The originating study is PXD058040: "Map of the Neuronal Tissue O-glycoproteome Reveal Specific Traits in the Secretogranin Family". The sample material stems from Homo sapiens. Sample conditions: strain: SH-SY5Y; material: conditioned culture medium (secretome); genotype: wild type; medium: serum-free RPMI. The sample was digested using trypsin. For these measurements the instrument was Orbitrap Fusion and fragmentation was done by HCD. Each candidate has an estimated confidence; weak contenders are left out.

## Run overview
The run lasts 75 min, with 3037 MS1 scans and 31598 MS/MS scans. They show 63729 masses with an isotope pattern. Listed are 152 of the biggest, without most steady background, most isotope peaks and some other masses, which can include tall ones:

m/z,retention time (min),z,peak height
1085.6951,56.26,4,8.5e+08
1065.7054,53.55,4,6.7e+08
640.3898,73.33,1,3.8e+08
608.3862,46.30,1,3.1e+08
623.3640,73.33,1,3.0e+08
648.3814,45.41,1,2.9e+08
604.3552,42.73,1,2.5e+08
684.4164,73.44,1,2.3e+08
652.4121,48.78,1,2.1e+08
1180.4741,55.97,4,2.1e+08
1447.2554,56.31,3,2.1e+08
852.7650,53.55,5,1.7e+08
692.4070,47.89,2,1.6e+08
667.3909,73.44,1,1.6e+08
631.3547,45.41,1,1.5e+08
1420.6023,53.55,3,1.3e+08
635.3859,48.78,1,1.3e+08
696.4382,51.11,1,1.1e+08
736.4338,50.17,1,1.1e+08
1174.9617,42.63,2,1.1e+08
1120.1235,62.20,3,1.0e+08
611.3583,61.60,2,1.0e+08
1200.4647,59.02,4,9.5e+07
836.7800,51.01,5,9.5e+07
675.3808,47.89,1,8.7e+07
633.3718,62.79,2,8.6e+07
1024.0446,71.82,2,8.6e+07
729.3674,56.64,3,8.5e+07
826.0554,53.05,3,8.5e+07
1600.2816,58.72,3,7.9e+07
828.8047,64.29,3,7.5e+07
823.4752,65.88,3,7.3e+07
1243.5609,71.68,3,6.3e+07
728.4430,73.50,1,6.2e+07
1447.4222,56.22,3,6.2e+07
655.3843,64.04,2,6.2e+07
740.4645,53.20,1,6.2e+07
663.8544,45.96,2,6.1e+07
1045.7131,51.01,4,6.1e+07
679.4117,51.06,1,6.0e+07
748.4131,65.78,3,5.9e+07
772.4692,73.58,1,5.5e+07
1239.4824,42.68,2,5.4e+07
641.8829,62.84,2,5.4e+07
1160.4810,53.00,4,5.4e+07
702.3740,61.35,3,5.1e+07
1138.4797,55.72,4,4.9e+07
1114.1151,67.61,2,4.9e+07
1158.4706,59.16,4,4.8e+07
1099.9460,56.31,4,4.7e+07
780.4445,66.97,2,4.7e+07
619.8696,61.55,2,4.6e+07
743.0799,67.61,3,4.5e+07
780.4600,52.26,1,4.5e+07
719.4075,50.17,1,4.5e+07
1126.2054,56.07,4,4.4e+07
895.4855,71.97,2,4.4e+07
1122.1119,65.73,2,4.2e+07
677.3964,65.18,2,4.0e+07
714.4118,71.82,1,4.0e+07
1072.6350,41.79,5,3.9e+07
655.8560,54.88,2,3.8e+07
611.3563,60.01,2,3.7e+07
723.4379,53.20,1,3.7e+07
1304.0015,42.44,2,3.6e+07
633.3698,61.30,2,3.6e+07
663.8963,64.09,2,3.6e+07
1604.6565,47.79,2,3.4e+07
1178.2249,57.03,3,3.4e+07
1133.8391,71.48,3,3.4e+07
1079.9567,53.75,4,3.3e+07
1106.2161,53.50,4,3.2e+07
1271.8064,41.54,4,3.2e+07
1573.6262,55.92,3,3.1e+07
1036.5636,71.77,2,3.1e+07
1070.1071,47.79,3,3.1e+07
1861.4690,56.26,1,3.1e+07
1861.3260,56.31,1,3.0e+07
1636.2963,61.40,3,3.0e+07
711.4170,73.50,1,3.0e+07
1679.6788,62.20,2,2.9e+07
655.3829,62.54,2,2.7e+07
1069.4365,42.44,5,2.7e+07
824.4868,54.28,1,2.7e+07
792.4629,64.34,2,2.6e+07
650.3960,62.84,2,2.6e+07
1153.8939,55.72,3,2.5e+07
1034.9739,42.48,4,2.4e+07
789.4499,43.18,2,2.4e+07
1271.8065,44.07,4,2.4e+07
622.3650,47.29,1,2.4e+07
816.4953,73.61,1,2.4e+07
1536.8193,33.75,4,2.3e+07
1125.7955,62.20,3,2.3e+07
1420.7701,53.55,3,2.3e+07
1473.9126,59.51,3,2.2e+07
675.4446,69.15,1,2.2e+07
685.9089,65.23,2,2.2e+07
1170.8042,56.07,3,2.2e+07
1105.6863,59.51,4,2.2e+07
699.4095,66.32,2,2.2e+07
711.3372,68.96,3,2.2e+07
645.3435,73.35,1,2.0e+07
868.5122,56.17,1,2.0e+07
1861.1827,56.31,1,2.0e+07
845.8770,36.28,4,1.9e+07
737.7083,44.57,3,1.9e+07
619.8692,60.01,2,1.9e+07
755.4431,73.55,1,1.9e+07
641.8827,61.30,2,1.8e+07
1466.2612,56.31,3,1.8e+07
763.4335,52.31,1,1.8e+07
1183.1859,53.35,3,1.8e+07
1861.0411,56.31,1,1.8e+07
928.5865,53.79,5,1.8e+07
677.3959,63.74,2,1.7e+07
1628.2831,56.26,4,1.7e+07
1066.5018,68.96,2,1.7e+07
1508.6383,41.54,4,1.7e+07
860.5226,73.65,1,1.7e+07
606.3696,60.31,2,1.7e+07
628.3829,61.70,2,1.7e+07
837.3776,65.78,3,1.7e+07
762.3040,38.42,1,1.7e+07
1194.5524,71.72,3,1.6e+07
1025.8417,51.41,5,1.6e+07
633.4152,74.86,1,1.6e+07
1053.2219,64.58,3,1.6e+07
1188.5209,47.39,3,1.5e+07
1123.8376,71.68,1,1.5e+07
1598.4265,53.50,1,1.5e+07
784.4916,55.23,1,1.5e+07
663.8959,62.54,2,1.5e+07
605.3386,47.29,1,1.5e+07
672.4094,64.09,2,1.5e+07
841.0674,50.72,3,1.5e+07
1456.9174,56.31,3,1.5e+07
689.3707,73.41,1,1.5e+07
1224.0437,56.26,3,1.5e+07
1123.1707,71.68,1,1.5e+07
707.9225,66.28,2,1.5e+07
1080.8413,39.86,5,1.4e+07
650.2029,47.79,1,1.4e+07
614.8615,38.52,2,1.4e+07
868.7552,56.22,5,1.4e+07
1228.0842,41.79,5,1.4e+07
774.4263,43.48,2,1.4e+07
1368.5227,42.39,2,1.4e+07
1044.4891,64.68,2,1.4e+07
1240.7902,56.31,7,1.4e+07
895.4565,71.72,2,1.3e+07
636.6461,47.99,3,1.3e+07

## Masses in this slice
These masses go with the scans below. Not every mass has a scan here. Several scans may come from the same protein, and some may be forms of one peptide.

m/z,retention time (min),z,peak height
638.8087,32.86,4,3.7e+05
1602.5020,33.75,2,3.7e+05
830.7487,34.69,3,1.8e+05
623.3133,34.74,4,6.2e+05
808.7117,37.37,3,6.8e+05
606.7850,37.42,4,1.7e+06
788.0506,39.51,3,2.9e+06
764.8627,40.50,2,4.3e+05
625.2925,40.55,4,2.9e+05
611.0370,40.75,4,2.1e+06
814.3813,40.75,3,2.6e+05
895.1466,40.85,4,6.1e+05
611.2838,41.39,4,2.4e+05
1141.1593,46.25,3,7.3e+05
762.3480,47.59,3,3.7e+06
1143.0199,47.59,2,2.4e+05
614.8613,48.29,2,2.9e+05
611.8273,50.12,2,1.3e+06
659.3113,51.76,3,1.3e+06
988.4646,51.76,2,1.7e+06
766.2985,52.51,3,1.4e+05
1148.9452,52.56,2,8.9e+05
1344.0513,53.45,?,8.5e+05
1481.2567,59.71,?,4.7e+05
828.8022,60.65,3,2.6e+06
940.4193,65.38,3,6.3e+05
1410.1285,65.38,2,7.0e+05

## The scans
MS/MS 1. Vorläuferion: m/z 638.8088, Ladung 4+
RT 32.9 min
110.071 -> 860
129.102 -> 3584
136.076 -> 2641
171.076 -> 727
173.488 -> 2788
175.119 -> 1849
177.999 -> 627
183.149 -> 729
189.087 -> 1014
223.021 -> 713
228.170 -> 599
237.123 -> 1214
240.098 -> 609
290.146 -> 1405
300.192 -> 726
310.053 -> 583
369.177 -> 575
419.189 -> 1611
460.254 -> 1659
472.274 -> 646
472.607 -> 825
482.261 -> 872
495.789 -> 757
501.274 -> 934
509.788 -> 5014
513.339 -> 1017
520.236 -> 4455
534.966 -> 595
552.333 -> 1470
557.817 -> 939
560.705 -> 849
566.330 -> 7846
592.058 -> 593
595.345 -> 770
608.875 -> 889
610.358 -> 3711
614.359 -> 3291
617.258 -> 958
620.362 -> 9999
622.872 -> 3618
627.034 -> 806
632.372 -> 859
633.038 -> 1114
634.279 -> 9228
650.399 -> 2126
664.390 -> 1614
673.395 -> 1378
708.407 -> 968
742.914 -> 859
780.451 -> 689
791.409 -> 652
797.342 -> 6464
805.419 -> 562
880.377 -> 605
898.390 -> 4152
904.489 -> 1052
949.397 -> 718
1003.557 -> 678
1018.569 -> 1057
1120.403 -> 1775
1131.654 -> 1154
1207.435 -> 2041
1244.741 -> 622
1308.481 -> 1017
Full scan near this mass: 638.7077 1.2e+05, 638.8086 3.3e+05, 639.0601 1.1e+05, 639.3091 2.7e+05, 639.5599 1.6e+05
Labelled peaks:
mz,ion
175.119,y1
290.146,y2
419.189,y3
520.236,y4
634.279,y5
797.342,y6
898.390,y7
1120.403,y8
560.705,y8++
1207.435,y9
1308.481,y10
228.170,b2
513.339,b5
650.399,b6
460.254,b9++
1018.569,b10
509.788,b10++
1131.654,b11
566.330,b11++
1244.741,b12
622.872,b12++
673.395,b13++
617.258,y5-NH3
880.377,y7-H2O
501.274,b10-NH3++
557.817,b11-NH3++
614.359,b12-NH3++
664.390,b13-H2O++
171.076,TS-H2O internal
189.087,TS internal
310.053,SC[Cysteinyl] internal
369.177,PGDV internal
482.261,PGDVL internal
595.345,PGDVLI internal
110.071,imm. H
136.076,imm. Y
ID: KVVSVHPGDVLITSC[Cysteinyl]TYNTEDR
Reliability: probable
From: Dopamine beta-hydroxylase (DBH, P09172)

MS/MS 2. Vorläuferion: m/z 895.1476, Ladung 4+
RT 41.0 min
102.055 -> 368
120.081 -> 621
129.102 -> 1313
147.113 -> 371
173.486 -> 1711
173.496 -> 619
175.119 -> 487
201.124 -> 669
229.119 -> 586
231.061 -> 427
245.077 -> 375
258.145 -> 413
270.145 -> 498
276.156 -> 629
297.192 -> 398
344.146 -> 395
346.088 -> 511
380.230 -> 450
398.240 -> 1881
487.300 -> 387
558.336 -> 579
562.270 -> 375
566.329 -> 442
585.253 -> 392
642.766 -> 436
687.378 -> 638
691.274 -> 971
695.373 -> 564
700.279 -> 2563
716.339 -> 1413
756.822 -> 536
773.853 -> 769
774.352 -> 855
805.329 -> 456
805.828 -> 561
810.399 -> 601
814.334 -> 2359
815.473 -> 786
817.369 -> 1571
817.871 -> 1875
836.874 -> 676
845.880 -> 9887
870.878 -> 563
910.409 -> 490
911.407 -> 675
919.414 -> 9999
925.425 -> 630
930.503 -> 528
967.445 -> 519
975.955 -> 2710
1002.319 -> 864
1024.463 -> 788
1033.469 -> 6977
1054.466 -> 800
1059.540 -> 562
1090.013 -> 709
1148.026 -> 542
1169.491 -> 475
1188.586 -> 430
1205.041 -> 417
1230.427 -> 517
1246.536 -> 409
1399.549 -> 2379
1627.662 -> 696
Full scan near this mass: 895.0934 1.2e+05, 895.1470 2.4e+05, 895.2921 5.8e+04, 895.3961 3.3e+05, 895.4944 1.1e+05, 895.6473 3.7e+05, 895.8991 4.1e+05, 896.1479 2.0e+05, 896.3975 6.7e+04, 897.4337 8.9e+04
Labelled peaks:
mz,ion
175.119,y1
487.300,y4
558.336,y5
687.378,y6
815.473,y7
930.503,y8
1059.540,y9
1188.586,y10
716.339,y12++
773.853,y13++
817.369,y14++
845.880,y15++
919.414,y16++
975.955,y17++
1033.469,y18++
1090.013,y19++
1205.041,y21++
297.192,b3
398.240,b4
566.329,b6
695.373,b7
810.399,b8
925.425,b9
1054.466,b10
1169.491,b11
585.253,b11++
642.766,b12++
1399.549,b13
700.279,b13++
756.822,b14++
1627.662,b15
814.334,b15++
870.878,b16++
836.874,y15-H2O++
910.409,y16-H2O++
967.445,y17-NH3++
1024.463,y18-H2O++
380.230,b4-H2O
691.274,b13-H2O++
805.329,b15-H2O++
805.828,b15-NH3++
201.124,DI-CO internal
229.119,DI internal
231.061,DD internal
245.077,ED internal
258.145,KE internal
270.145,PAT internal
344.146,DDI internal
346.088,DDD internal
102.055,imm. E
120.081,imm. F
774.352,y13++ isotope
817.871,y14++ isotope
ID: KPATPAEDDEDDDIDLFGSDNEEEDKEAAQLR
Reliability: secure
From: Elongation factor 1-delta (EEF1D, P29692)

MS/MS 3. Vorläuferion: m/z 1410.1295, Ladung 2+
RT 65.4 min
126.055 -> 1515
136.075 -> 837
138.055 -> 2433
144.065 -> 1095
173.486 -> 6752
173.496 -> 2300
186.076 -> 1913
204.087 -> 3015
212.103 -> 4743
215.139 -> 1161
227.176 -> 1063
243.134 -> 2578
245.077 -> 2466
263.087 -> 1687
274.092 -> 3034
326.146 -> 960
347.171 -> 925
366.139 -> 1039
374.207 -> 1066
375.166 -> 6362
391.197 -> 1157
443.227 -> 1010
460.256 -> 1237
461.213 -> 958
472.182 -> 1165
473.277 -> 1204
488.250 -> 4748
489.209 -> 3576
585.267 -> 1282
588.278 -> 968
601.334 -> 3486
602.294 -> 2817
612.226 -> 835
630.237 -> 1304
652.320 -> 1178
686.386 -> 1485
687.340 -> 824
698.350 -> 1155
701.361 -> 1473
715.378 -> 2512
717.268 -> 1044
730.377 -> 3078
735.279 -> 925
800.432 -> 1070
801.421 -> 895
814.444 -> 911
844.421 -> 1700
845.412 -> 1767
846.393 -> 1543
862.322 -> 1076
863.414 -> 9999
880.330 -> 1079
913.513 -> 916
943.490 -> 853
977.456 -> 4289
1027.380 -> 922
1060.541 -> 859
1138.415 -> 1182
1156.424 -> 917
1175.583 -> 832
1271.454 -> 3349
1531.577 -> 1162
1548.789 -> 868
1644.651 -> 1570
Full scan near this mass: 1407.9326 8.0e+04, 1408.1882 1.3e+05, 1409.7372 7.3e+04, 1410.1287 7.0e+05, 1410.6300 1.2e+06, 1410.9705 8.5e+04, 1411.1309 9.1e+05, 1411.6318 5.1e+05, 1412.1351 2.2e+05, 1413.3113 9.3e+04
Labelled peaks:
mz,ion
263.087,y2
652.320,y5
863.414,y7
977.456,y8
1175.583,y10
1548.789,y13
735.279,b8
1027.380,b10
1156.424,b11
1271.454,b12
1531.577,b14
1644.651,b15
245.077,y2-H2O
845.412,y7-H2O
846.393,y7-NH3
630.237,b7-H2O
717.268,b8-H2O
880.330,b9-H2O
1138.415,b11-H2O
326.146,NPN internal
374.207,PYL internal
375.166,PNY internal
391.197,NYL internal
473.277,PYLV internal
488.250,PNYL internal
489.209,NPNY internal
601.334,PNYLL internal
686.386,PYLVVN internal
730.377,PNYLLE internal
136.075,imm. Y
ID: GSTEGSESYEEDPYLVVNPNYLLED
Reliability: probable
From: DNA replication licensing factor MCM6 (MCM6, Q14566)

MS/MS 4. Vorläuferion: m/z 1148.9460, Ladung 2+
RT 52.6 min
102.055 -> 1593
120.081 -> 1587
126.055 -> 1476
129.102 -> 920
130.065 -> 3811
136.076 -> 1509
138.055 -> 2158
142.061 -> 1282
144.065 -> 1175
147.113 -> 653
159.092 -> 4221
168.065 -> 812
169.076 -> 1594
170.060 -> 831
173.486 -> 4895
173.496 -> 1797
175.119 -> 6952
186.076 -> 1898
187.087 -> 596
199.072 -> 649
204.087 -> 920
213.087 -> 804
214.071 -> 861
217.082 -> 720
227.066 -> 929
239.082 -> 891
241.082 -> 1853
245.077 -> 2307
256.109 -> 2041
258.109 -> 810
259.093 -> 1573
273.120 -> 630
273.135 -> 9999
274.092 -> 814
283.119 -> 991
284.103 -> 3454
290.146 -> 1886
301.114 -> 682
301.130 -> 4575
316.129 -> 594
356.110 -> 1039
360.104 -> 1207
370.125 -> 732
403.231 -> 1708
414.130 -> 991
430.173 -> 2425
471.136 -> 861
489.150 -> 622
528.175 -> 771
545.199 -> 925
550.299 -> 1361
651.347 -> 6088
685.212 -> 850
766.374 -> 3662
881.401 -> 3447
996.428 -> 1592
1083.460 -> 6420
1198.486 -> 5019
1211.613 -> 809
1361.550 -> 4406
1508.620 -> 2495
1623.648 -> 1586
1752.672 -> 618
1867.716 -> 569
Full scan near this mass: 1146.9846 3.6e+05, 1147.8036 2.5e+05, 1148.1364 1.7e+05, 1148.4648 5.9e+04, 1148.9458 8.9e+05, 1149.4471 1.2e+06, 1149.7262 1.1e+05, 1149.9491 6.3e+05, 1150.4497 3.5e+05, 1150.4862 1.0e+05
Labelled peaks:
mz,ion
175.119,y1
290.146,y2
403.231,y3
550.299,y4
651.347,y5
766.374,y6
881.401,y7
996.428,y8
1083.460,y9
1198.486,y10
1361.550,y11
1508.620,y12
1623.648,y13
1867.716,y15
301.130,b2
430.173,b3
545.199,b4
273.120,y2-NH3
283.119,b2-H2O
284.103,b2-NH3
528.175,b4-NH3
273.135,a2
199.072,DT-H2O internal
217.082,DT internal
227.066,ED-H2O internal
245.077,ED internal
316.129,WE internal
360.104,DED internal
489.150,EDED internal
102.055,imm. E
120.081,imm. F
136.076,imm. Y
159.092,imm. W
ID: NWEDEDFYDSDDDTFLDR
Reliability: secure
From: Kanadaptin (SLC4A1AP, Q9BWU0)

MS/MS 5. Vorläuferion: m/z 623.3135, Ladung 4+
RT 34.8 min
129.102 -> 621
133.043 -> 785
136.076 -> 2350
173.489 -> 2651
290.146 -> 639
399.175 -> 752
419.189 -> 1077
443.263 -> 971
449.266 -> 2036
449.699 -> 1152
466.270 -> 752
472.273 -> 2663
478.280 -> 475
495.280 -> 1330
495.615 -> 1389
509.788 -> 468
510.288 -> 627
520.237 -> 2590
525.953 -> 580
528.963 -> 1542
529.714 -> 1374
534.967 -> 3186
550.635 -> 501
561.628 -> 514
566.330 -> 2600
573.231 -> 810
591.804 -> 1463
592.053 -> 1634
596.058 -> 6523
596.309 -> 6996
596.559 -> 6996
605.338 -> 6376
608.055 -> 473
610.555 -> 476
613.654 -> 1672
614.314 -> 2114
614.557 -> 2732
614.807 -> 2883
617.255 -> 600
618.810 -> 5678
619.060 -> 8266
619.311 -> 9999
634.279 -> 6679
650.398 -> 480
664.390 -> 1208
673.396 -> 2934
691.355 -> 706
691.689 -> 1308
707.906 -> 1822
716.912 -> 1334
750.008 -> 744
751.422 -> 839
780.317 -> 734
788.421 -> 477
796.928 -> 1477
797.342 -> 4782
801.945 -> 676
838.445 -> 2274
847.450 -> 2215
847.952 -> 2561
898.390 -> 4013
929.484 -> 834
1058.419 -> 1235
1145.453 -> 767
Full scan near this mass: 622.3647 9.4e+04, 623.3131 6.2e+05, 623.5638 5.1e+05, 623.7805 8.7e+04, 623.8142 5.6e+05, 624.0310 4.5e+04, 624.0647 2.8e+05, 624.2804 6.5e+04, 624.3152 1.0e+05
Compared with scan 1, the neutral mass is about 61.98 Da lighter. Recurring here: that scan's b11++, b13++, y2, y3, y4, y5, y6 and y7. Moved by the same mass, divided by the ion's charge: scan 1's y8 to 1058.419, y8++ to 529.714, y9 to 1145.453.
Labelled peaks:
mz,ion
290.146,y2
419.189,y3
520.237,y4
634.279,y5
797.342,y6
399.175,y6++
898.390,y7
449.699,y7++
1058.419,y8
529.714,y8++
1145.453,y9
573.231,y9++
650.398,b6
509.788,b10++
566.330,b11++
673.396,b13++
449.266,b13+++
716.912,b14++
478.280,b14+++
796.928,b15++
847.450,b16++
691.355,b19+++
617.255,y5-NH3
780.317,y6-NH3
664.390,b13-H2O++
707.906,b14-H2O++
788.421,b15-NH3++
838.445,b16-H2O++
618.810,parent-H2O++++
619.060,parent-NH3++++
133.043,imm. C(cam)
136.076,imm. Y
619.311,parent-NH3++++ isotope
691.689,b19+++ isotope
847.952,b16++ isotope
ID: KVVSVHPGDVLITSC[Carbamidomethyl]TYNTEDR
Reliability: secure
From: Dopamine beta-hydroxylase (DBH, P09172)

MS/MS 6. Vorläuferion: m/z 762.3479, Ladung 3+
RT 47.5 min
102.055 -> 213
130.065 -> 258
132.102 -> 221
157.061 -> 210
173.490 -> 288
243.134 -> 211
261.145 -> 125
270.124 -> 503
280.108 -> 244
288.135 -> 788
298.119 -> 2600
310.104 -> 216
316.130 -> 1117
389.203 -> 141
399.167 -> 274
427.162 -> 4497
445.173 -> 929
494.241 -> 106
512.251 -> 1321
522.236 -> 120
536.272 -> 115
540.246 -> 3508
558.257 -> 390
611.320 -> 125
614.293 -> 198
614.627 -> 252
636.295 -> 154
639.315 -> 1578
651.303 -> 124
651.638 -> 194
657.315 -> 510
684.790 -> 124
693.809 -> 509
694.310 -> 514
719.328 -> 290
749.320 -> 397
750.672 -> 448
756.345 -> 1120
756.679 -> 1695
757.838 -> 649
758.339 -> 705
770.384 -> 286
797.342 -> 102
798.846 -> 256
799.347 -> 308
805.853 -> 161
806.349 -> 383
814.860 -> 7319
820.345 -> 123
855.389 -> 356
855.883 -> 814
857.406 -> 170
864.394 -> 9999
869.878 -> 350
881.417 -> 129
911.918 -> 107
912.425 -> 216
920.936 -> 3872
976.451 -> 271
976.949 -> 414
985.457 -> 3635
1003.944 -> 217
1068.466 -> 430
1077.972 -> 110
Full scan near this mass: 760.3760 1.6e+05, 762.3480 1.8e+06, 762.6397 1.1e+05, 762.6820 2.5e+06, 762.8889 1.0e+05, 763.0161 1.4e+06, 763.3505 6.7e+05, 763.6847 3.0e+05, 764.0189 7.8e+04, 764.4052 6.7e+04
Labelled peaks:
mz,ion
132.102,y1
261.145,y2
389.203,y3
536.272,y4
770.384,y6
636.295,y10++
693.809,y11++
757.838,y12++
814.860,y13++
864.394,y14++
920.936,y15++
614.293,y15+++
985.457,y16++
316.130,b2
445.173,b3
558.257,b4
243.134,y2-H2O
805.853,y13-H2O++
806.349,y13-NH3++
855.389,y14-H2O++
855.883,y14-NH3++
912.425,y15-NH3++
976.451,y16-H2O++
976.949,y16-NH3++
298.119,b2-H2O
427.162,b3-H2O
540.246,b4-H2O
639.315,b5-H2O
881.417,b7-H2O
749.320,b12-H2O++
1003.944,b16-H2O++
1068.466,b17-H2O++
102.055,a1
288.135,a2
756.345,parent-H2O+++
756.679,parent-NH3+++
614.627,y15+++ isotope
694.310,y11++ isotope
758.339,y12++ isotope
ID: EWEIVNQDNHYSPHFQEI
Reliability: secure
From: Dopamine beta-hydroxylase (DBH, P09172)

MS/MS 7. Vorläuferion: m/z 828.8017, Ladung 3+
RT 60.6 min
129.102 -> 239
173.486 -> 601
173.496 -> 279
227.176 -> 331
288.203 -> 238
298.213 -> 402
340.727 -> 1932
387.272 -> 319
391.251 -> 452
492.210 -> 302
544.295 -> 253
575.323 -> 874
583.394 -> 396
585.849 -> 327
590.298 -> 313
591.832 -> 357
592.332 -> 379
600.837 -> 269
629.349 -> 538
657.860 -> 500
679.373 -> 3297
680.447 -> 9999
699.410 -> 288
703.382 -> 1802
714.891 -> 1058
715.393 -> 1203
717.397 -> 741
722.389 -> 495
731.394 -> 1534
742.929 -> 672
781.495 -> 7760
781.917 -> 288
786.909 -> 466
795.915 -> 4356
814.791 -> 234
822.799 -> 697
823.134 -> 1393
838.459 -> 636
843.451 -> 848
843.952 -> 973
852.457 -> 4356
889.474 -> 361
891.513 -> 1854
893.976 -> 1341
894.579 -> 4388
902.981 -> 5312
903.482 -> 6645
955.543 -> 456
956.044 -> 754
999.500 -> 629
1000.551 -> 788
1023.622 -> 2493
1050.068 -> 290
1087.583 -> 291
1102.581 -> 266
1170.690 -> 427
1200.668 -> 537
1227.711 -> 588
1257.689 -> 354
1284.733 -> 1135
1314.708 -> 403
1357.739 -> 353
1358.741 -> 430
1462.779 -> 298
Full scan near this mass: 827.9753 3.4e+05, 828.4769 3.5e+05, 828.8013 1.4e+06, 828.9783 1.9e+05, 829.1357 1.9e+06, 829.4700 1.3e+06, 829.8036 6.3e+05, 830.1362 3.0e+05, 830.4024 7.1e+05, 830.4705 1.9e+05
Labelled peaks:
mz,ion
1000.551,y9
1087.583,y10
544.295,y10++
1200.668,y11
600.837,y11++
714.891,y13++
1284.733,b11
699.410,b12++
742.929,b13++
129.102,y1-H2O
591.832,y11-H2O++
822.799,parent-H2O+++
823.134,parent-NH3+++
592.332,y11-H2O++ isotope
715.393,y13++ isotope
ID: DGRM[Oxidation]LIKLLEVLSGEMLPKPTK
Reliability: uncertain
From: Spectrin beta chain, erythrocytic (SPTB, P11277), if the peptide is right

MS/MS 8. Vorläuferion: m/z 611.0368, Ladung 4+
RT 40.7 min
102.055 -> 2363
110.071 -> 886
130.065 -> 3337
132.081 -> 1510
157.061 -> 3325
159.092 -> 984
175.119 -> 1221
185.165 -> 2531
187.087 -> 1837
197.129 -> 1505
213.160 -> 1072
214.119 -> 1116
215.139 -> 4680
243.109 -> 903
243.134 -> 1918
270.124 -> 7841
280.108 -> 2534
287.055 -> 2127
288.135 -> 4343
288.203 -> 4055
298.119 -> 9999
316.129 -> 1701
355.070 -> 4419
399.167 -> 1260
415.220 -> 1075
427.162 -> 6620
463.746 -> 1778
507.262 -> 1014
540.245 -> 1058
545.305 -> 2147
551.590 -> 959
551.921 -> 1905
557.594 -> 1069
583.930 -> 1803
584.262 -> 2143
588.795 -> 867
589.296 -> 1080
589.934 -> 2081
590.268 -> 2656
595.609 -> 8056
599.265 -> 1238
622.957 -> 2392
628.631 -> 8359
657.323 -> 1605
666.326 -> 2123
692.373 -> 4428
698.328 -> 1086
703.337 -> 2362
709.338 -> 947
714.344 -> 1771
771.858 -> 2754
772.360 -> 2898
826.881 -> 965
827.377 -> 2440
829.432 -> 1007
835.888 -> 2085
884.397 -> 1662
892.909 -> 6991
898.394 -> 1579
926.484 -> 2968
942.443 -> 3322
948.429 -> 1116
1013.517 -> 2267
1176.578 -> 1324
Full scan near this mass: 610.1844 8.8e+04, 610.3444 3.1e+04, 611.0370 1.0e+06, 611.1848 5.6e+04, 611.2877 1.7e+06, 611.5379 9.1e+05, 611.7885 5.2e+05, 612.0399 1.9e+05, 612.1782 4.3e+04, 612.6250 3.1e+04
Against scan 6, the neutral mass is about 156.10 Da heavier. Recurring here: that scan's b2. Moved by the same mass, divided by the ion's charge: that scan's y1 to 288.203 (y2 here), y3 to 545.305 (y4 here), y4 to 692.373 (y5 here), y6 to 926.484 (y7 here), y10++ to 714.344 (y11++ here).
Labelled peaks:
mz,ion
175.119,y1
288.203,y2
545.305,y4
692.373,y5
829.432,y6
415.220,y6++
926.484,y7
463.746,y7++
1013.517,y8
507.262,y8++
1176.578,y9
588.795,y9++
714.344,y11++
771.858,y12++
835.888,y13++
557.594,y13+++
892.909,y14++
595.609,y14+++
942.443,y15++
628.631,y15+++
666.326,y16+++
709.338,y17+++
316.129,b2
657.323,b5
583.930,b14+++
826.881,y13-H2O++
827.377,y13-NH3++
884.397,y14-NH3++
298.119,b2-H2O
427.162,b3-H2O
540.245,b4-H2O
102.055,a1
288.135,a2
185.165,IV-CO internal
213.160,IV internal
214.119,VN internal
215.139,EI-CO internal
243.109,NQ internal
243.134,EI internal
110.071,imm. H
159.092,imm. W
584.262,b14+++ isotope
589.296,y9++ isotope
772.360,y12++ isotope
ID: EWEIVNQDNHYSPHFQEIR
Reliability: secure
From: Dopamine beta-hydroxylase (DBH, P09172)

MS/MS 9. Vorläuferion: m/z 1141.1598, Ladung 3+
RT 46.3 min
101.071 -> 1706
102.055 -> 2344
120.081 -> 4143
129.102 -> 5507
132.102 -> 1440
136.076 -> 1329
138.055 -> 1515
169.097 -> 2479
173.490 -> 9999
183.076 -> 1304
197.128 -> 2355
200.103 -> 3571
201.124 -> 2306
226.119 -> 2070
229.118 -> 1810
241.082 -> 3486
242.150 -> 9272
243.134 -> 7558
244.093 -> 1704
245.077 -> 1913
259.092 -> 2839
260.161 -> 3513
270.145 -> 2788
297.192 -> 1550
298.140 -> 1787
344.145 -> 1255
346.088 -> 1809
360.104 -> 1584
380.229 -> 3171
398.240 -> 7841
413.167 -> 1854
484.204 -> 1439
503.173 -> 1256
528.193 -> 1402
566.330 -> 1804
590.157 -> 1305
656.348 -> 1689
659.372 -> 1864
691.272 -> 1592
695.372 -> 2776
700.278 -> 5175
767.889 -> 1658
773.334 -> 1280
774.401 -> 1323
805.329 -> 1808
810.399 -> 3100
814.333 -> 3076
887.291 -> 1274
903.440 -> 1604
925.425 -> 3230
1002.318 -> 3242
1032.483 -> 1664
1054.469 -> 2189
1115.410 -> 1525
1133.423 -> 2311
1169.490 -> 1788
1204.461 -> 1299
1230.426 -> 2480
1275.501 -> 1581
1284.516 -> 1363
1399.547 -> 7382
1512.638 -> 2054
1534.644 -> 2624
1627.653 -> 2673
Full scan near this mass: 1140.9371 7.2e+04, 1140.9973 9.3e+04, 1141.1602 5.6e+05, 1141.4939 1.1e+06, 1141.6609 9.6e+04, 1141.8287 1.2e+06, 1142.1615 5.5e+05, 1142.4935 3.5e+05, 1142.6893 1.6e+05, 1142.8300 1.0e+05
Relative to scan 2, the neutral mass is about 156.10 Da lighter. Recurring here: scan 2's b8, b9, b10, b11, b13, b13++, b15 and b15++. Shifted by that mass: that scan's y7 to 659.372 (y6 here), y8 to 774.401 (y7 here), y9 to 903.440 (y8 here), y10 to 1032.483 (y9 here).
Labelled peaks:
mz,ion
132.102,y1
260.161,y2
659.372,y6
774.401,y7
903.440,y8
1032.483,y9
1534.644,y14
297.192,b3
398.240,b4
566.330,b6
695.372,b7
810.399,b8
925.425,b9
1054.469,b10
1169.490,b11
1284.516,b12
1399.547,b13
700.278,b13++
1512.638,b14
1627.653,b15
814.333,b15++
242.150,y2-H2O
243.134,y2-NH3
380.229,b4-H2O
691.272,b13-H2O++
805.329,b15-H2O++
169.097,PA internal
200.103,AQ internal
201.124,DI-CO internal
229.118,DI internal
241.082,EE-H2O internal
244.093,NE internal
245.077,ED internal
259.092,EE internal
270.145,PAT internal
298.140,PAE internal
344.145,DDI internal
346.088,DDD internal
360.104,EDD internal
413.167,PAED internal
528.193,PAEDD internal
101.071,imm. Q
102.055,imm. E
120.081,imm. F
ID: KPATPAEDDEDDDIDLFGSDNEEEDKEAAQL
Reliability: secure
From: Elongation factor 1-delta (EEF1D, P29692)

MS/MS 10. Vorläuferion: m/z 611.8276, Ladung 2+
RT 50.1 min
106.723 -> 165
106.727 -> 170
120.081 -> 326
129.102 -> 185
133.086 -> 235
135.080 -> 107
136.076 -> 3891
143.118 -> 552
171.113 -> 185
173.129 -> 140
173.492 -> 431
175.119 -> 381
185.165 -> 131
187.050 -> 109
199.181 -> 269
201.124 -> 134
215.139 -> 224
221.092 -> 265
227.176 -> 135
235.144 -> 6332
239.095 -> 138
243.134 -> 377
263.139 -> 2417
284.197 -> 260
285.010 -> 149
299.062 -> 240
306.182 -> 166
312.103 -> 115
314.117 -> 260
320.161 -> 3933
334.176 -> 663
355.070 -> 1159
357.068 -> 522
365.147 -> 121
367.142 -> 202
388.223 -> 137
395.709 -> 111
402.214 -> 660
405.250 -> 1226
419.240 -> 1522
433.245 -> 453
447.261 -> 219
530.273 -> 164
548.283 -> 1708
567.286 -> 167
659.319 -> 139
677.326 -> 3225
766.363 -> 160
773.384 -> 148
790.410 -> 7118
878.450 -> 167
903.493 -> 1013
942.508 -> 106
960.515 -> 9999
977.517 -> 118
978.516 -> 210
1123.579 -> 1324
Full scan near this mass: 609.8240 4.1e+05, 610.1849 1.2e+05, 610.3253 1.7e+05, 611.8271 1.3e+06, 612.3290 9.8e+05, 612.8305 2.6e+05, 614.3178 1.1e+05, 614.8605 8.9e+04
Labelled peaks:
mz,ion
175.119,y1
419.240,y3
548.283,y4
677.326,y5
790.410,y6
395.709,y6++
903.493,y7
960.515,y8
1123.579,y9
263.139,b2
320.161,b3
433.245,b4
402.214,y3-NH3
530.273,y4-H2O
659.319,y5-H2O
773.384,y6-NH3
942.508,y8-H2O
235.144,a2
405.250,a4
143.118,GI-CO internal
171.113,GI internal
199.181,IL-CO internal
215.139,LE-CO internal
221.092,YG internal
227.176,IL internal
243.134,LE internal
284.197,GIL internal
334.176,YGI internal
447.261,YGIL internal
120.081,imm. F
136.076,imm. Y
ID: VYGILEEPFR
Reliability: secure
From: Dopamine beta-hydroxylase (DBH, P09172)

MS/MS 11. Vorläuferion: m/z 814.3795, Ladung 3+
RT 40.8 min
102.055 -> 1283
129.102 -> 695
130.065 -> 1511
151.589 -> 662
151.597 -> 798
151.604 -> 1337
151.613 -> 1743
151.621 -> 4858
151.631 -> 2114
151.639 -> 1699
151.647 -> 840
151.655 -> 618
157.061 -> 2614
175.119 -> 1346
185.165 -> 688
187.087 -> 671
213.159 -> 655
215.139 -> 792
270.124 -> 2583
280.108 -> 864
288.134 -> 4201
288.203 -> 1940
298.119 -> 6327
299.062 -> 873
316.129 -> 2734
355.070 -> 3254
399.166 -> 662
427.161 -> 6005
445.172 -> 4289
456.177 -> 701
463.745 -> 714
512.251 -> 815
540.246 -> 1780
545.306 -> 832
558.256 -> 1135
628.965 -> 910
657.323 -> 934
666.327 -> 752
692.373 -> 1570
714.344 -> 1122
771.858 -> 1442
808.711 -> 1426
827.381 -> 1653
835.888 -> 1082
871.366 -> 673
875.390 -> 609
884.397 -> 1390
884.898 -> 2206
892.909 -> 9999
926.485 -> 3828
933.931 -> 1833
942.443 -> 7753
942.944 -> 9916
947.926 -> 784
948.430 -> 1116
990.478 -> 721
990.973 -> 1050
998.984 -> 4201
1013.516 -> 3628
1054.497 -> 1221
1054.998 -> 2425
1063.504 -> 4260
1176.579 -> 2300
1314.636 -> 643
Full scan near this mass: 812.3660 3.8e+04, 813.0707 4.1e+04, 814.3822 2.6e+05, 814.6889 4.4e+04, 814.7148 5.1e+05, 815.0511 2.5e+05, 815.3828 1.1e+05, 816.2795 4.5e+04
Same neutral mass as scan 8, in a different charge state and at about the same time. Shared peaks include scan 8's y8, y9, y11++, y12++, y13++, y14++, y15++ and y16+++.
Labelled peaks:
mz,ion
175.119,y1
288.203,y2
545.306,y4
692.373,y5
926.485,y7
463.745,y7++
1013.516,y8
1176.579,y9
714.344,y11++
771.858,y12++
835.888,y13++
892.909,y14++
942.443,y15++
998.984,y16++
666.327,y16+++
1063.504,y17++
316.129,b2
445.172,b3
558.256,b4
657.323,b5
875.390,b14++
827.381,y13-NH3++
884.397,y14-NH3++
933.931,y15-NH3++
990.478,y16-NH3++
1054.497,y17-H2O++
1054.998,y17-NH3++
298.119,b2-H2O
427.161,b3-H2O
540.246,b4-H2O
102.055,a1
288.134,a2
808.711,parent-NH3+++
185.165,IV-CO internal
213.159,IV internal
884.898,y14-NH3++ isotope
942.944,y15++ isotope
990.973,y16-NH3++ isotope
ID: EWEIVNQDNHYSPHFQEIR
Reliability: secure
From: Dopamine beta-hydroxylase (DBH, P09172)

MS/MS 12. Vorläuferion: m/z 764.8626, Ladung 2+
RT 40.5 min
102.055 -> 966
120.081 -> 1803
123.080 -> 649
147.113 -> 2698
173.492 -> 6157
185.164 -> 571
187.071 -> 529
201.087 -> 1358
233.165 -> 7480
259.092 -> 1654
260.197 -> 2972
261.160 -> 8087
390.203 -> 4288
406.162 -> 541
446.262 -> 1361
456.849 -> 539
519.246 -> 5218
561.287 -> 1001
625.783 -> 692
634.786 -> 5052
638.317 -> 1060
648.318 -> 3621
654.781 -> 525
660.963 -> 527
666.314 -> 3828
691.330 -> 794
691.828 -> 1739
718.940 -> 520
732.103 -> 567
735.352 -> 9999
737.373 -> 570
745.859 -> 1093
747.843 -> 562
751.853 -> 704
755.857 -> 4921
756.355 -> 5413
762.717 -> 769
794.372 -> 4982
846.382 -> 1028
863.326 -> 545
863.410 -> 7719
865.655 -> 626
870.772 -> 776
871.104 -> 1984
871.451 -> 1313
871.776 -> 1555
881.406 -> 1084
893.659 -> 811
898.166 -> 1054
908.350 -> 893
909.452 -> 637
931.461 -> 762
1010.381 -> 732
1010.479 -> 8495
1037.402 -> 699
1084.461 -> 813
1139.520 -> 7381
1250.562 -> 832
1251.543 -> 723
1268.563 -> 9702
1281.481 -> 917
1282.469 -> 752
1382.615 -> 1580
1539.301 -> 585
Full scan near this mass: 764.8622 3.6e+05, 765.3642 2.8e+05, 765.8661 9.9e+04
Labelled peaks:
mz,ion
147.113,y1
260.197,y2
446.262,y4
561.287,y5
648.318,y6
735.352,y7
863.410,y8
1010.479,y9
1139.520,y10
1268.563,y11
634.786,y11++
691.330,y12++
261.160,b2
390.203,b3
519.246,b4
666.314,b5
794.372,b6
881.406,b7
1382.615,b12
846.382,y8-NH3
1250.562,y11-H2O
1251.543,y11-NH3
625.783,y11-H2O++
233.165,a2
638.317,a5
755.857,parent-H2O++
756.355,parent-NH3++
187.071,GE internal
259.092,EE internal
406.162,EEF internal
102.055,imm. E
120.081,imm. F
ID: FLEEFQSSDGEIK
Reliability: secure
From: DNA replication licensing factor MCM6 (MCM6, Q14566)

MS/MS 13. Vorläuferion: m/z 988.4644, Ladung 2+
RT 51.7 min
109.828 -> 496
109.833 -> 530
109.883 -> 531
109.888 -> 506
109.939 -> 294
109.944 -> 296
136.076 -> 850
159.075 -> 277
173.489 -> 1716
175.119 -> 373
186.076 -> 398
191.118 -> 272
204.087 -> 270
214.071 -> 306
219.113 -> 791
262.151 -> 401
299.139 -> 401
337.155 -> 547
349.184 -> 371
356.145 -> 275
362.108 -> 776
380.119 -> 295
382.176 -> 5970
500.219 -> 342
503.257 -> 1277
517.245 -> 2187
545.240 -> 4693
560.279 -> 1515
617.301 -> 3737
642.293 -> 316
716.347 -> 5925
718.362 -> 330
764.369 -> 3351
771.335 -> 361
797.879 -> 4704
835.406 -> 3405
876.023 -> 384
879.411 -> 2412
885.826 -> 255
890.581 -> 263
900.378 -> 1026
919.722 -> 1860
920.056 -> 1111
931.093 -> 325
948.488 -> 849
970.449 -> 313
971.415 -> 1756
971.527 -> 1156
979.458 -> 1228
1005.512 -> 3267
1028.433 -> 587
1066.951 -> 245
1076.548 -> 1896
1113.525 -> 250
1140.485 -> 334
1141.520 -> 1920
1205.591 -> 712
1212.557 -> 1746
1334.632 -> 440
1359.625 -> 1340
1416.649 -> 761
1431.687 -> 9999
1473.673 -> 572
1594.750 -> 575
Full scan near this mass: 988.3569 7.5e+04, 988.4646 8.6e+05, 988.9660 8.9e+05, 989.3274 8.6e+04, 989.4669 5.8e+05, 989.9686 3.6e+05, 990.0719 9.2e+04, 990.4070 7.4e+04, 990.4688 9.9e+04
Labelled peaks:
mz,ion
175.119,y1
262.151,y2
349.184,y3
503.257,y5
560.279,y6
617.301,y7
764.369,y8
835.406,y9
948.488,y10
1005.512,y11
1076.548,y12
1205.591,y13
1334.632,y14
1431.687,y15
716.347,y15++
1594.750,y16
797.879,y16++
879.411,y17++
219.113,b2
382.176,b3
545.240,b4
642.293,b5
771.335,b6
900.378,b7
971.415,b8
1028.433,b9
1141.520,b10
1212.557,b11
1359.625,b12
1416.649,b13
1473.673,b14
191.118,a2
517.245,a4
1113.525,a10
979.458,parent-H2O++
356.145,PEE internal
136.076,imm. Y
ID: AFYYPEEAGLAFGGPGSSR
Reliability: secure
From: Dopamine beta-hydroxylase (DBH, P09172)

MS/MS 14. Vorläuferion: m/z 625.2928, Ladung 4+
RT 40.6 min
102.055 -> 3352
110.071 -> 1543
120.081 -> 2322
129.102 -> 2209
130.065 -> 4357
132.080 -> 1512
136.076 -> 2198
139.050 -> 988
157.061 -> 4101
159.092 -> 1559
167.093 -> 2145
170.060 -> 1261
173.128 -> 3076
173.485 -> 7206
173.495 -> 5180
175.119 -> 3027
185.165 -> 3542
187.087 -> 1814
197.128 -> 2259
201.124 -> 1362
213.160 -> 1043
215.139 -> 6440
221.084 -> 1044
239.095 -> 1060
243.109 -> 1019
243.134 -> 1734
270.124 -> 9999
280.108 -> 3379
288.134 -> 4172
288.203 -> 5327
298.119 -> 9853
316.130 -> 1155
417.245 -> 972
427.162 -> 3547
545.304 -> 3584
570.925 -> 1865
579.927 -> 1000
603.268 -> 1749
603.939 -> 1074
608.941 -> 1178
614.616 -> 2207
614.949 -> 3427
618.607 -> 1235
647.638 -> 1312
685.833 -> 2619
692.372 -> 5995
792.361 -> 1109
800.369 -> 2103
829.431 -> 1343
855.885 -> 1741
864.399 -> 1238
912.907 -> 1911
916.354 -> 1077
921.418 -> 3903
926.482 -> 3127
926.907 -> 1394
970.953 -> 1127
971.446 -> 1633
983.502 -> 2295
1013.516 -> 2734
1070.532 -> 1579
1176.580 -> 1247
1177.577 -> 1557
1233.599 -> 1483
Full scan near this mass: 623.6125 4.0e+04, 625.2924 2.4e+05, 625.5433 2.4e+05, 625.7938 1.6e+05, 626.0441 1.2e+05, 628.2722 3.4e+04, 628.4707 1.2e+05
Against scan 8, the neutral mass is about 57.02 Da heavier. Shared peaks include that scan's y1, y2, y4, y5, y6, y7, y8 and y9. Shifted by that mass, divided by the ion's charge: scan 8's y12++ to 800.369, y13++ to 864.399, y14++ to 921.418, y14+++ to 614.616, y15++ to 970.953.
Labelled peaks:
mz,ion
175.119,y1
288.203,y2
417.245,y3
545.304,y4
692.372,y5
829.431,y6
926.482,y7
1013.516,y8
1176.580,y9
685.833,y10++
800.369,y12++
864.399,y13++
921.418,y14++
614.616,y14+++
970.953,y15++
647.638,y15+++
316.130,b2
855.885,y13-NH3++
912.907,y14-NH3++
298.119,b2-H2O
427.162,b3-H2O
102.055,a1
288.134,a2
185.165,IV-CO internal
213.160,IV internal
215.139,EI-CO internal
243.109,NQ internal
243.134,EI internal
110.071,imm. H
120.081,imm. F
136.076,imm. Y
159.092,imm. W
614.949,y14+++ isotope
971.446,y15++ isotope
1177.577,y9 isotope
ID: EWEIVNQDNH[Carbamidomethyl]YSPHFQEIR
Reliability: favoured
From: Dopamine beta-hydroxylase (DBH, P09172), if the peptide is right

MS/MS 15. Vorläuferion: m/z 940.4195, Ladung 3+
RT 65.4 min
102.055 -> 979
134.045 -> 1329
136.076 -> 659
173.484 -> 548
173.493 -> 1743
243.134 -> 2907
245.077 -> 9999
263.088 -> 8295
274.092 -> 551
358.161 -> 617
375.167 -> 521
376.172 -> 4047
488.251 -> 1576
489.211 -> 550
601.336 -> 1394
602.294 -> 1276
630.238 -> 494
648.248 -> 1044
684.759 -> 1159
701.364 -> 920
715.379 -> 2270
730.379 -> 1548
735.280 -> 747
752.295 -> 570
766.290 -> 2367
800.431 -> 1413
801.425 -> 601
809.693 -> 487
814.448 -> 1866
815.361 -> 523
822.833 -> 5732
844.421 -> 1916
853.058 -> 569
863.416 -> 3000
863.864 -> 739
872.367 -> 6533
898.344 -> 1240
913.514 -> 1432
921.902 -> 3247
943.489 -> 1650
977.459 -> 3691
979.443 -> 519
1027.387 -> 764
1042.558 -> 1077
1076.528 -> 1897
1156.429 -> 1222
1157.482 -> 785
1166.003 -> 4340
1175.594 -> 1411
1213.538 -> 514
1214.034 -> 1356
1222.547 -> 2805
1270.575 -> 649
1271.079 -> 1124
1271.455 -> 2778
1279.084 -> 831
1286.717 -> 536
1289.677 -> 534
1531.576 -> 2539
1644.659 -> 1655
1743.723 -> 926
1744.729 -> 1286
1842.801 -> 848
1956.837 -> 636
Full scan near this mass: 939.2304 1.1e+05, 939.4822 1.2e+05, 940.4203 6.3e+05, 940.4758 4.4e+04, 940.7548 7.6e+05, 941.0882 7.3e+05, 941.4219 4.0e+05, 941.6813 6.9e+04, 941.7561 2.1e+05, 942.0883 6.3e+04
The same neutral mass as scan 3, at another charge and at about the same time. The peaks in common include that scan's b11, b12, b14, b15, y2, y7, y8 and y10.
Labelled peaks:
mz,ion
134.045,y1
263.088,y2
376.172,y3
863.416,y7
977.459,y8
1076.528,y9
1175.594,y10
648.248,b7
735.280,b8
898.344,b9
1027.387,b10
1156.429,b11
1271.455,b12
1531.576,b14
1644.659,b15
1743.723,b16
1842.801,b17
1956.837,b18
245.077,y2-H2O
358.161,y3-H2O
630.238,b7-H2O
243.134,LE internal
375.167,PNY internal
488.251,PNYL internal
489.211,NPNY internal
601.336,PNYLL internal
730.379,PNYLLE internal
102.055,imm. E
136.076,imm. Y
1744.729,b16 isotope
ID: GSTEGSESYEEDPYLVVNPNYLLED
Reliability: secure
From: DNA replication licensing factor MCM6 (MCM6, Q14566)

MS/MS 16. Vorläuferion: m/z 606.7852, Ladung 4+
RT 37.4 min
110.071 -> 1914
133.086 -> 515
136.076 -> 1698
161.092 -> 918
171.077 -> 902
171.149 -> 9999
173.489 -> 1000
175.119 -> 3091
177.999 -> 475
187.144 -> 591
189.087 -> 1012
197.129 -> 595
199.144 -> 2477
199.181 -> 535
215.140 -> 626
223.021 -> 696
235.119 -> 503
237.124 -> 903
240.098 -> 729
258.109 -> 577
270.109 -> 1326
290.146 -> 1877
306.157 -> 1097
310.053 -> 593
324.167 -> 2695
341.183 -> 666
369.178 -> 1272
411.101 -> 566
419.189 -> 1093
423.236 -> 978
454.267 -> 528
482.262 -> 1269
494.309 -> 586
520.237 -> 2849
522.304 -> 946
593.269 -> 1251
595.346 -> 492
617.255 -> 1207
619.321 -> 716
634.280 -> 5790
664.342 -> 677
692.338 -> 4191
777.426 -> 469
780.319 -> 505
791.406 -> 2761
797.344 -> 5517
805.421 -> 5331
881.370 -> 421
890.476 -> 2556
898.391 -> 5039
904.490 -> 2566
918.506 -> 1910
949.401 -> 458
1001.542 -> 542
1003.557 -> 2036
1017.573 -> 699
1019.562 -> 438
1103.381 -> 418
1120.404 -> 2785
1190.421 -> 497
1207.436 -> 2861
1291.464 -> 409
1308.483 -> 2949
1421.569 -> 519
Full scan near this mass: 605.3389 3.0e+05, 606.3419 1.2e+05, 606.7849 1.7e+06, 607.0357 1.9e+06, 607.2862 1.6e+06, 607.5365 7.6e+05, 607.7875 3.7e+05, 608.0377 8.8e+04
Relative to scan 1, the neutral mass is about 128.09 Da lighter. The peaks in common include scan 1's y3, y4, y5, y6, y7, y8, y9 and y10. Moved by the same mass: scan 1's b6 to 522.304 (b5 here), b10 to 890.476 (b9 here), b11 to 1003.557 (b10 here).
Labelled peaks:
mz,ion
175.119,y1
290.146,y2
419.189,y3
520.237,y4
634.280,y5
797.344,y6
898.391,y7
1120.404,y8
1207.436,y9
1308.483,y10
1421.569,y11
199.144,b2
522.304,b5
791.406,b8
890.476,b9
1003.557,b10
617.255,y5-NH3
780.319,y6-NH3
881.370,y7-NH3
1103.381,y8-NH3
1190.421,y9-NH3
1291.464,y10-NH3
171.149,a2
494.309,a5
161.092,TS-CO internal
171.077,TS-H2O internal
187.144,IT-CO internal
189.087,TS internal
197.129,IT-H2O internal
215.140,IT internal
235.119,HP internal
270.109,PGD internal
306.157,SVH-H2O internal
310.053,SC[Cysteinyl] internal
324.167,SVH internal
369.178,PGDV internal
411.101,TSC[Cysteinyl] internal
423.236,VSVH internal
482.262,PGDVL internal
595.346,PGDVLI internal
110.071,imm. H
136.076,imm. Y
ID: VVSVHPGDVLITSC[Cysteinyl]TYNTEDR
Reliability: probable
From: Dopamine beta-hydroxylase (DBH, P09172)

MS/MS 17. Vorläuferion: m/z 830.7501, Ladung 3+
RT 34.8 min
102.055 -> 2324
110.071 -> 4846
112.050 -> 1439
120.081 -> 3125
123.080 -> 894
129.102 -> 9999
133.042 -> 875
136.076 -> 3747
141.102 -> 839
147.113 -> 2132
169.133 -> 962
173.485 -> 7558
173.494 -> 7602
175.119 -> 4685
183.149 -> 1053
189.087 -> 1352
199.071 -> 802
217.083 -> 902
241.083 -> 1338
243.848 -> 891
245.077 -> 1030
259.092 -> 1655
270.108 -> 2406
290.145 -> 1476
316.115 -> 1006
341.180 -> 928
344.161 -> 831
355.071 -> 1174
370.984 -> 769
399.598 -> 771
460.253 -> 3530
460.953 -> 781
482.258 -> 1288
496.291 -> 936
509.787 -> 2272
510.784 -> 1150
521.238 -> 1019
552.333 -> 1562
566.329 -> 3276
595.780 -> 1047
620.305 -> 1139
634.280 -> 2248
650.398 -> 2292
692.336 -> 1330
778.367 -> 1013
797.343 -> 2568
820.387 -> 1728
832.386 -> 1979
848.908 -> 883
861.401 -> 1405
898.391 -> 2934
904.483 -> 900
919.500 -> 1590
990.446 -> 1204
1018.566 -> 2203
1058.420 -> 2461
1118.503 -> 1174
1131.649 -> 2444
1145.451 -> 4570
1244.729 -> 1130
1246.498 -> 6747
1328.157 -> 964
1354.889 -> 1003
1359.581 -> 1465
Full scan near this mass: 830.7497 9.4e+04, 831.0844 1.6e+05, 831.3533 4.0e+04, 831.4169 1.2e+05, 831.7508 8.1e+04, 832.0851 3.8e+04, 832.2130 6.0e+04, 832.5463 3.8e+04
The same neutral mass as scan 5, at another charge and at about the same time. Shared peaks include scan 5's b10++, b11++, y2, y5, y6, y7, y8 and y9.
Labelled peaks:
mz,ion
175.119,y1
290.145,y2
634.280,y5
797.343,y6
898.391,y7
1058.420,y8
1145.451,y9
1246.498,y10
1359.581,y11
650.398,b6
919.500,b9
460.253,b9++
1018.566,b10
509.787,b10++
1131.649,b11
566.329,b11++
1244.729,b12
189.087,TS internal
217.083,ED-CO internal
245.077,ED internal
270.108,PGD internal
482.258,PGDVL internal
102.055,imm. E
110.071,imm. H
133.042,imm. C(cam)
136.076,imm. Y
ID: KVVSVHPGDVLITSC[Carbamidomethyl]TYNTEDR
Reliability: secure
From: Dopamine beta-hydroxylase (DBH, P09172)

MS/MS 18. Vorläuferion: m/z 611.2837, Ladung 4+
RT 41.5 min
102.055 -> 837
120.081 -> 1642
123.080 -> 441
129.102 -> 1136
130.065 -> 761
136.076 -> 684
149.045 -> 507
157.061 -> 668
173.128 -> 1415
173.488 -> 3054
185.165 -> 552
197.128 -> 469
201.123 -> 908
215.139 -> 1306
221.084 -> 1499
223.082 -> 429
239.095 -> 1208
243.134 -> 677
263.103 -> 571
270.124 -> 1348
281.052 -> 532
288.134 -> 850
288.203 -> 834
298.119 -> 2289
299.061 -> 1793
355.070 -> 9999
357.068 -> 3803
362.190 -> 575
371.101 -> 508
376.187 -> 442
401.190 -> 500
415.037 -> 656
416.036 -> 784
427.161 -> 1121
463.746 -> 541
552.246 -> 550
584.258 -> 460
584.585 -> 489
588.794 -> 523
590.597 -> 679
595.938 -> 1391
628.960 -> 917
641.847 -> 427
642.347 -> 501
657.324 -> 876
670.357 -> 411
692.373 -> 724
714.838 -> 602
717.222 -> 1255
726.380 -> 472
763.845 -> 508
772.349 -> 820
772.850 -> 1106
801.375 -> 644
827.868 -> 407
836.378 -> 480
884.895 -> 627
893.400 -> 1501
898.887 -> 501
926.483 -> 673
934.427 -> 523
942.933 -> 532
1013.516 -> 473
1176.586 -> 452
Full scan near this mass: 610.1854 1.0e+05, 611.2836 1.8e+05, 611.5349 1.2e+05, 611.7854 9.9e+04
Against scan 8, this peptide measures about 0.99 Da heavier. Shared peaks include that scan's b5, y2, y5, y7, y7++, y8, y9 and y9++. Moved by the same mass, divided by the ion's charge: that scan's b14+++ to 584.258, y11++ to 714.838, y12++ to 772.349, y13++ to 836.378, y14++ to 893.400.
Labelled peaks:
mz,ion
288.203,y2
692.373,y5
926.483,y7
463.746,y7++
1013.516,y8
1176.586,y9
588.794,y9++
714.838,y11++
772.349,y12++
836.378,y13++
893.400,y14++
595.938,y14+++
942.933,y15++
628.960,y15+++
657.324,b5
584.258,b14+++
763.845,y12-NH3++
827.868,y13-NH3++
884.895,y14-NH3++
934.427,y15-NH3++
298.119,b2-H2O
427.161,b3-H2O
102.055,a1
288.134,a2
120.081,imm. F
136.076,imm. Y
772.850,y12++ isotope
ID: EWEIVNQDN[Deamidated]HYSPHFQEIR
Reliability: probable
From: Dopamine beta-hydroxylase (DBH, P09172)

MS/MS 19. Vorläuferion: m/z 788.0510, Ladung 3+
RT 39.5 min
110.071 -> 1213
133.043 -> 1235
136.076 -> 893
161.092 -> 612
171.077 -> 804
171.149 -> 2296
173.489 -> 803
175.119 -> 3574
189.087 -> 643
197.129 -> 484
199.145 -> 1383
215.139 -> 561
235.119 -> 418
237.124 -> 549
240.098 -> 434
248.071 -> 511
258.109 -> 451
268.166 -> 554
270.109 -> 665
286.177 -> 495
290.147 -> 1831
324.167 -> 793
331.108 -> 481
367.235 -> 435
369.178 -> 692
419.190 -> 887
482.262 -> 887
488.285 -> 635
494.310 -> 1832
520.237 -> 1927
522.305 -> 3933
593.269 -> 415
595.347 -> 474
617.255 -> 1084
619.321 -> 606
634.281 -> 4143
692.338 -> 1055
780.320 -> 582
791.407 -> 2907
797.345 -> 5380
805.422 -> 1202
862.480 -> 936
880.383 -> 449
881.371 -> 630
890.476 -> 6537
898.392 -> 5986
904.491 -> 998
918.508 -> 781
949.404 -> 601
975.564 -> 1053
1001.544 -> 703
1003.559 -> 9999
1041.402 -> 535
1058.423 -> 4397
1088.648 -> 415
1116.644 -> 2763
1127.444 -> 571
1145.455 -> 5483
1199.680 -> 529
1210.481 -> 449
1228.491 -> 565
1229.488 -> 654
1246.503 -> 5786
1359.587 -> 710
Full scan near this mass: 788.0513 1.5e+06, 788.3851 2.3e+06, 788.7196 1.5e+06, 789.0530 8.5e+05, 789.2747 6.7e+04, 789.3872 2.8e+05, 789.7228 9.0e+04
Against scan 16, the neutral mass is about 61.98 Da lighter. Shared peaks include scan 16's b10, y1, y2, y3, y4, y5, y6 and y7. Moved by the same mass: scan 16's y8 to 1058.423, y9 to 1145.455, y10 to 1246.503, y11 to 1359.587.
Labelled peaks:
mz,ion
175.119,y1
290.147,y2
419.190,y3
520.237,y4
634.281,y5
797.345,y6
898.392,y7
1058.423,y8
1145.455,y9
1246.503,y10
1359.587,y11
199.145,b2
286.177,b3
522.305,b5
791.407,b8
890.476,b9
1003.559,b10
1116.644,b11
617.255,y5-NH3
780.320,y6-NH3
880.383,y7-H2O
881.371,y7-NH3
1041.402,y8-NH3
1127.444,y9-H2O
1228.491,y10-H2O
1229.488,y10-NH3
268.166,b3-H2O
367.235,b4-H2O
1199.680,b12-H2O
171.149,a2
494.310,a5
862.480,a9
975.564,a10
1088.648,a11
161.092,TS-CO internal
171.077,TS-H2O internal
189.087,TS internal
197.129,IT-H2O internal
215.139,IT internal
235.119,HP internal
248.071,SC[Carbamidomethyl] internal
270.109,PGD internal
324.167,SVH internal
369.178,PGDV internal
482.262,PGDVL internal
595.347,PGDVLI internal
110.071,imm. H
133.043,imm. C(cam)
136.076,imm. Y
ID: VVSVHPGDVLITSC[Carbamidomethyl]TYNTEDR
Reliability: secure
From: Dopamine beta-hydroxylase (DBH, P09172)

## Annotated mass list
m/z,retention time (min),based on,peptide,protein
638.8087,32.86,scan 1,KVVSVHPGDVLITSC[Cysteinyl]TYNTEDR,DBH
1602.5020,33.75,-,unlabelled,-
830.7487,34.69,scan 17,KVVSVHPGDVLITSC[Carbamidomethyl]TYNTEDR,DBH
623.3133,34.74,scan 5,KVVSVHPGDVLITSC[Carbamidomethyl]TYNTEDR,DBH
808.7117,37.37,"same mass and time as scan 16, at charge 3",VVSVHPGDVLITSC[Cysteinyl]TYNTEDR,DBH
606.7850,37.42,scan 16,VVSVHPGDVLITSC[Cysteinyl]TYNTEDR,DBH
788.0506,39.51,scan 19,VVSVHPGDVLITSC[Carbamidomethyl]TYNTEDR,DBH
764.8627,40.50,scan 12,FLEEFQSSDGEIK,MCM6
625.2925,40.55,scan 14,EWEIVNQDNH[Carbamidomethyl]YSPHFQEIR (uncertain),"DBH, if the peptide is right"
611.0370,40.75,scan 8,EWEIVNQDNHYSPHFQEIR,DBH
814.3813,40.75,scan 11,EWEIVNQDNHYSPHFQEIR,DBH
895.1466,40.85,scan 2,KPATPAEDDEDDDIDLFGSDNEEEDKEAAQLR,EEF1D
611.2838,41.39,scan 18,EWEIVNQDN[Deamidated]HYSPHFQEIR,DBH
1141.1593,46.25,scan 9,KPATPAEDDEDDDIDLFGSDNEEEDKEAAQL,EEF1D
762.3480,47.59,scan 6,EWEIVNQDNHYSPHFQEI,DBH
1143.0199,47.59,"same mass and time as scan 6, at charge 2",EWEIVNQDNHYSPHFQEI,DBH
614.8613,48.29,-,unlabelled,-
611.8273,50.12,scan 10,VYGILEEPFR,DBH
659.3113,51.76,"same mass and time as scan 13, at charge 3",AFYYPEEAGLAFGGPGSSR,DBH
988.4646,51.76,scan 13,AFYYPEEAGLAFGGPGSSR,DBH
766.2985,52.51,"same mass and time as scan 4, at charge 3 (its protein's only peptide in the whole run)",NWEDEDFYDSDDDTFLDR,SLC4A1AP (rests on one peptide)
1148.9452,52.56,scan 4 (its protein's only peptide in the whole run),NWEDEDFYDSDDDTFLDR,SLC4A1AP (rests on one peptide)
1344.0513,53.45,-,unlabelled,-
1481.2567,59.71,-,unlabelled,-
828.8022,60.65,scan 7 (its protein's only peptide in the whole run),DGRM[Oxidation]LIKLLEVLSGEMLPKPTK (uncertain),"SPTB, if the peptide is right (rests on one peptide)"
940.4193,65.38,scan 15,GSTEGSESYEEDPYLVVNPNYLLED,MCM6
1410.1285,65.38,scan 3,GSTEGSESYEEDPYLVVNPNYLLED,MCM6

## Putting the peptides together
- Scans 1, 5, 6, 8, 10, 11, 13, 16, 17, 18 and 19: 6 peptides of Dopamine beta-hydroxylase (DBH, P09172). These scans cover residues 169-178, 308-326, 430-448 and 452-473 of its 617 residues. Scan 14 may belong here too.
- Scans 2 and 9: 2 peptides of Elongation factor 1-delta (EEF1D, P29692). These scans cover residues 144-175 of its 281 residues.
- Scans 3, 12 and 15: 2 peptides of DNA replication licensing factor MCM6 (MCM6, Q14566). These scans cover residues 33-45 and 797-821 of its 821 residues.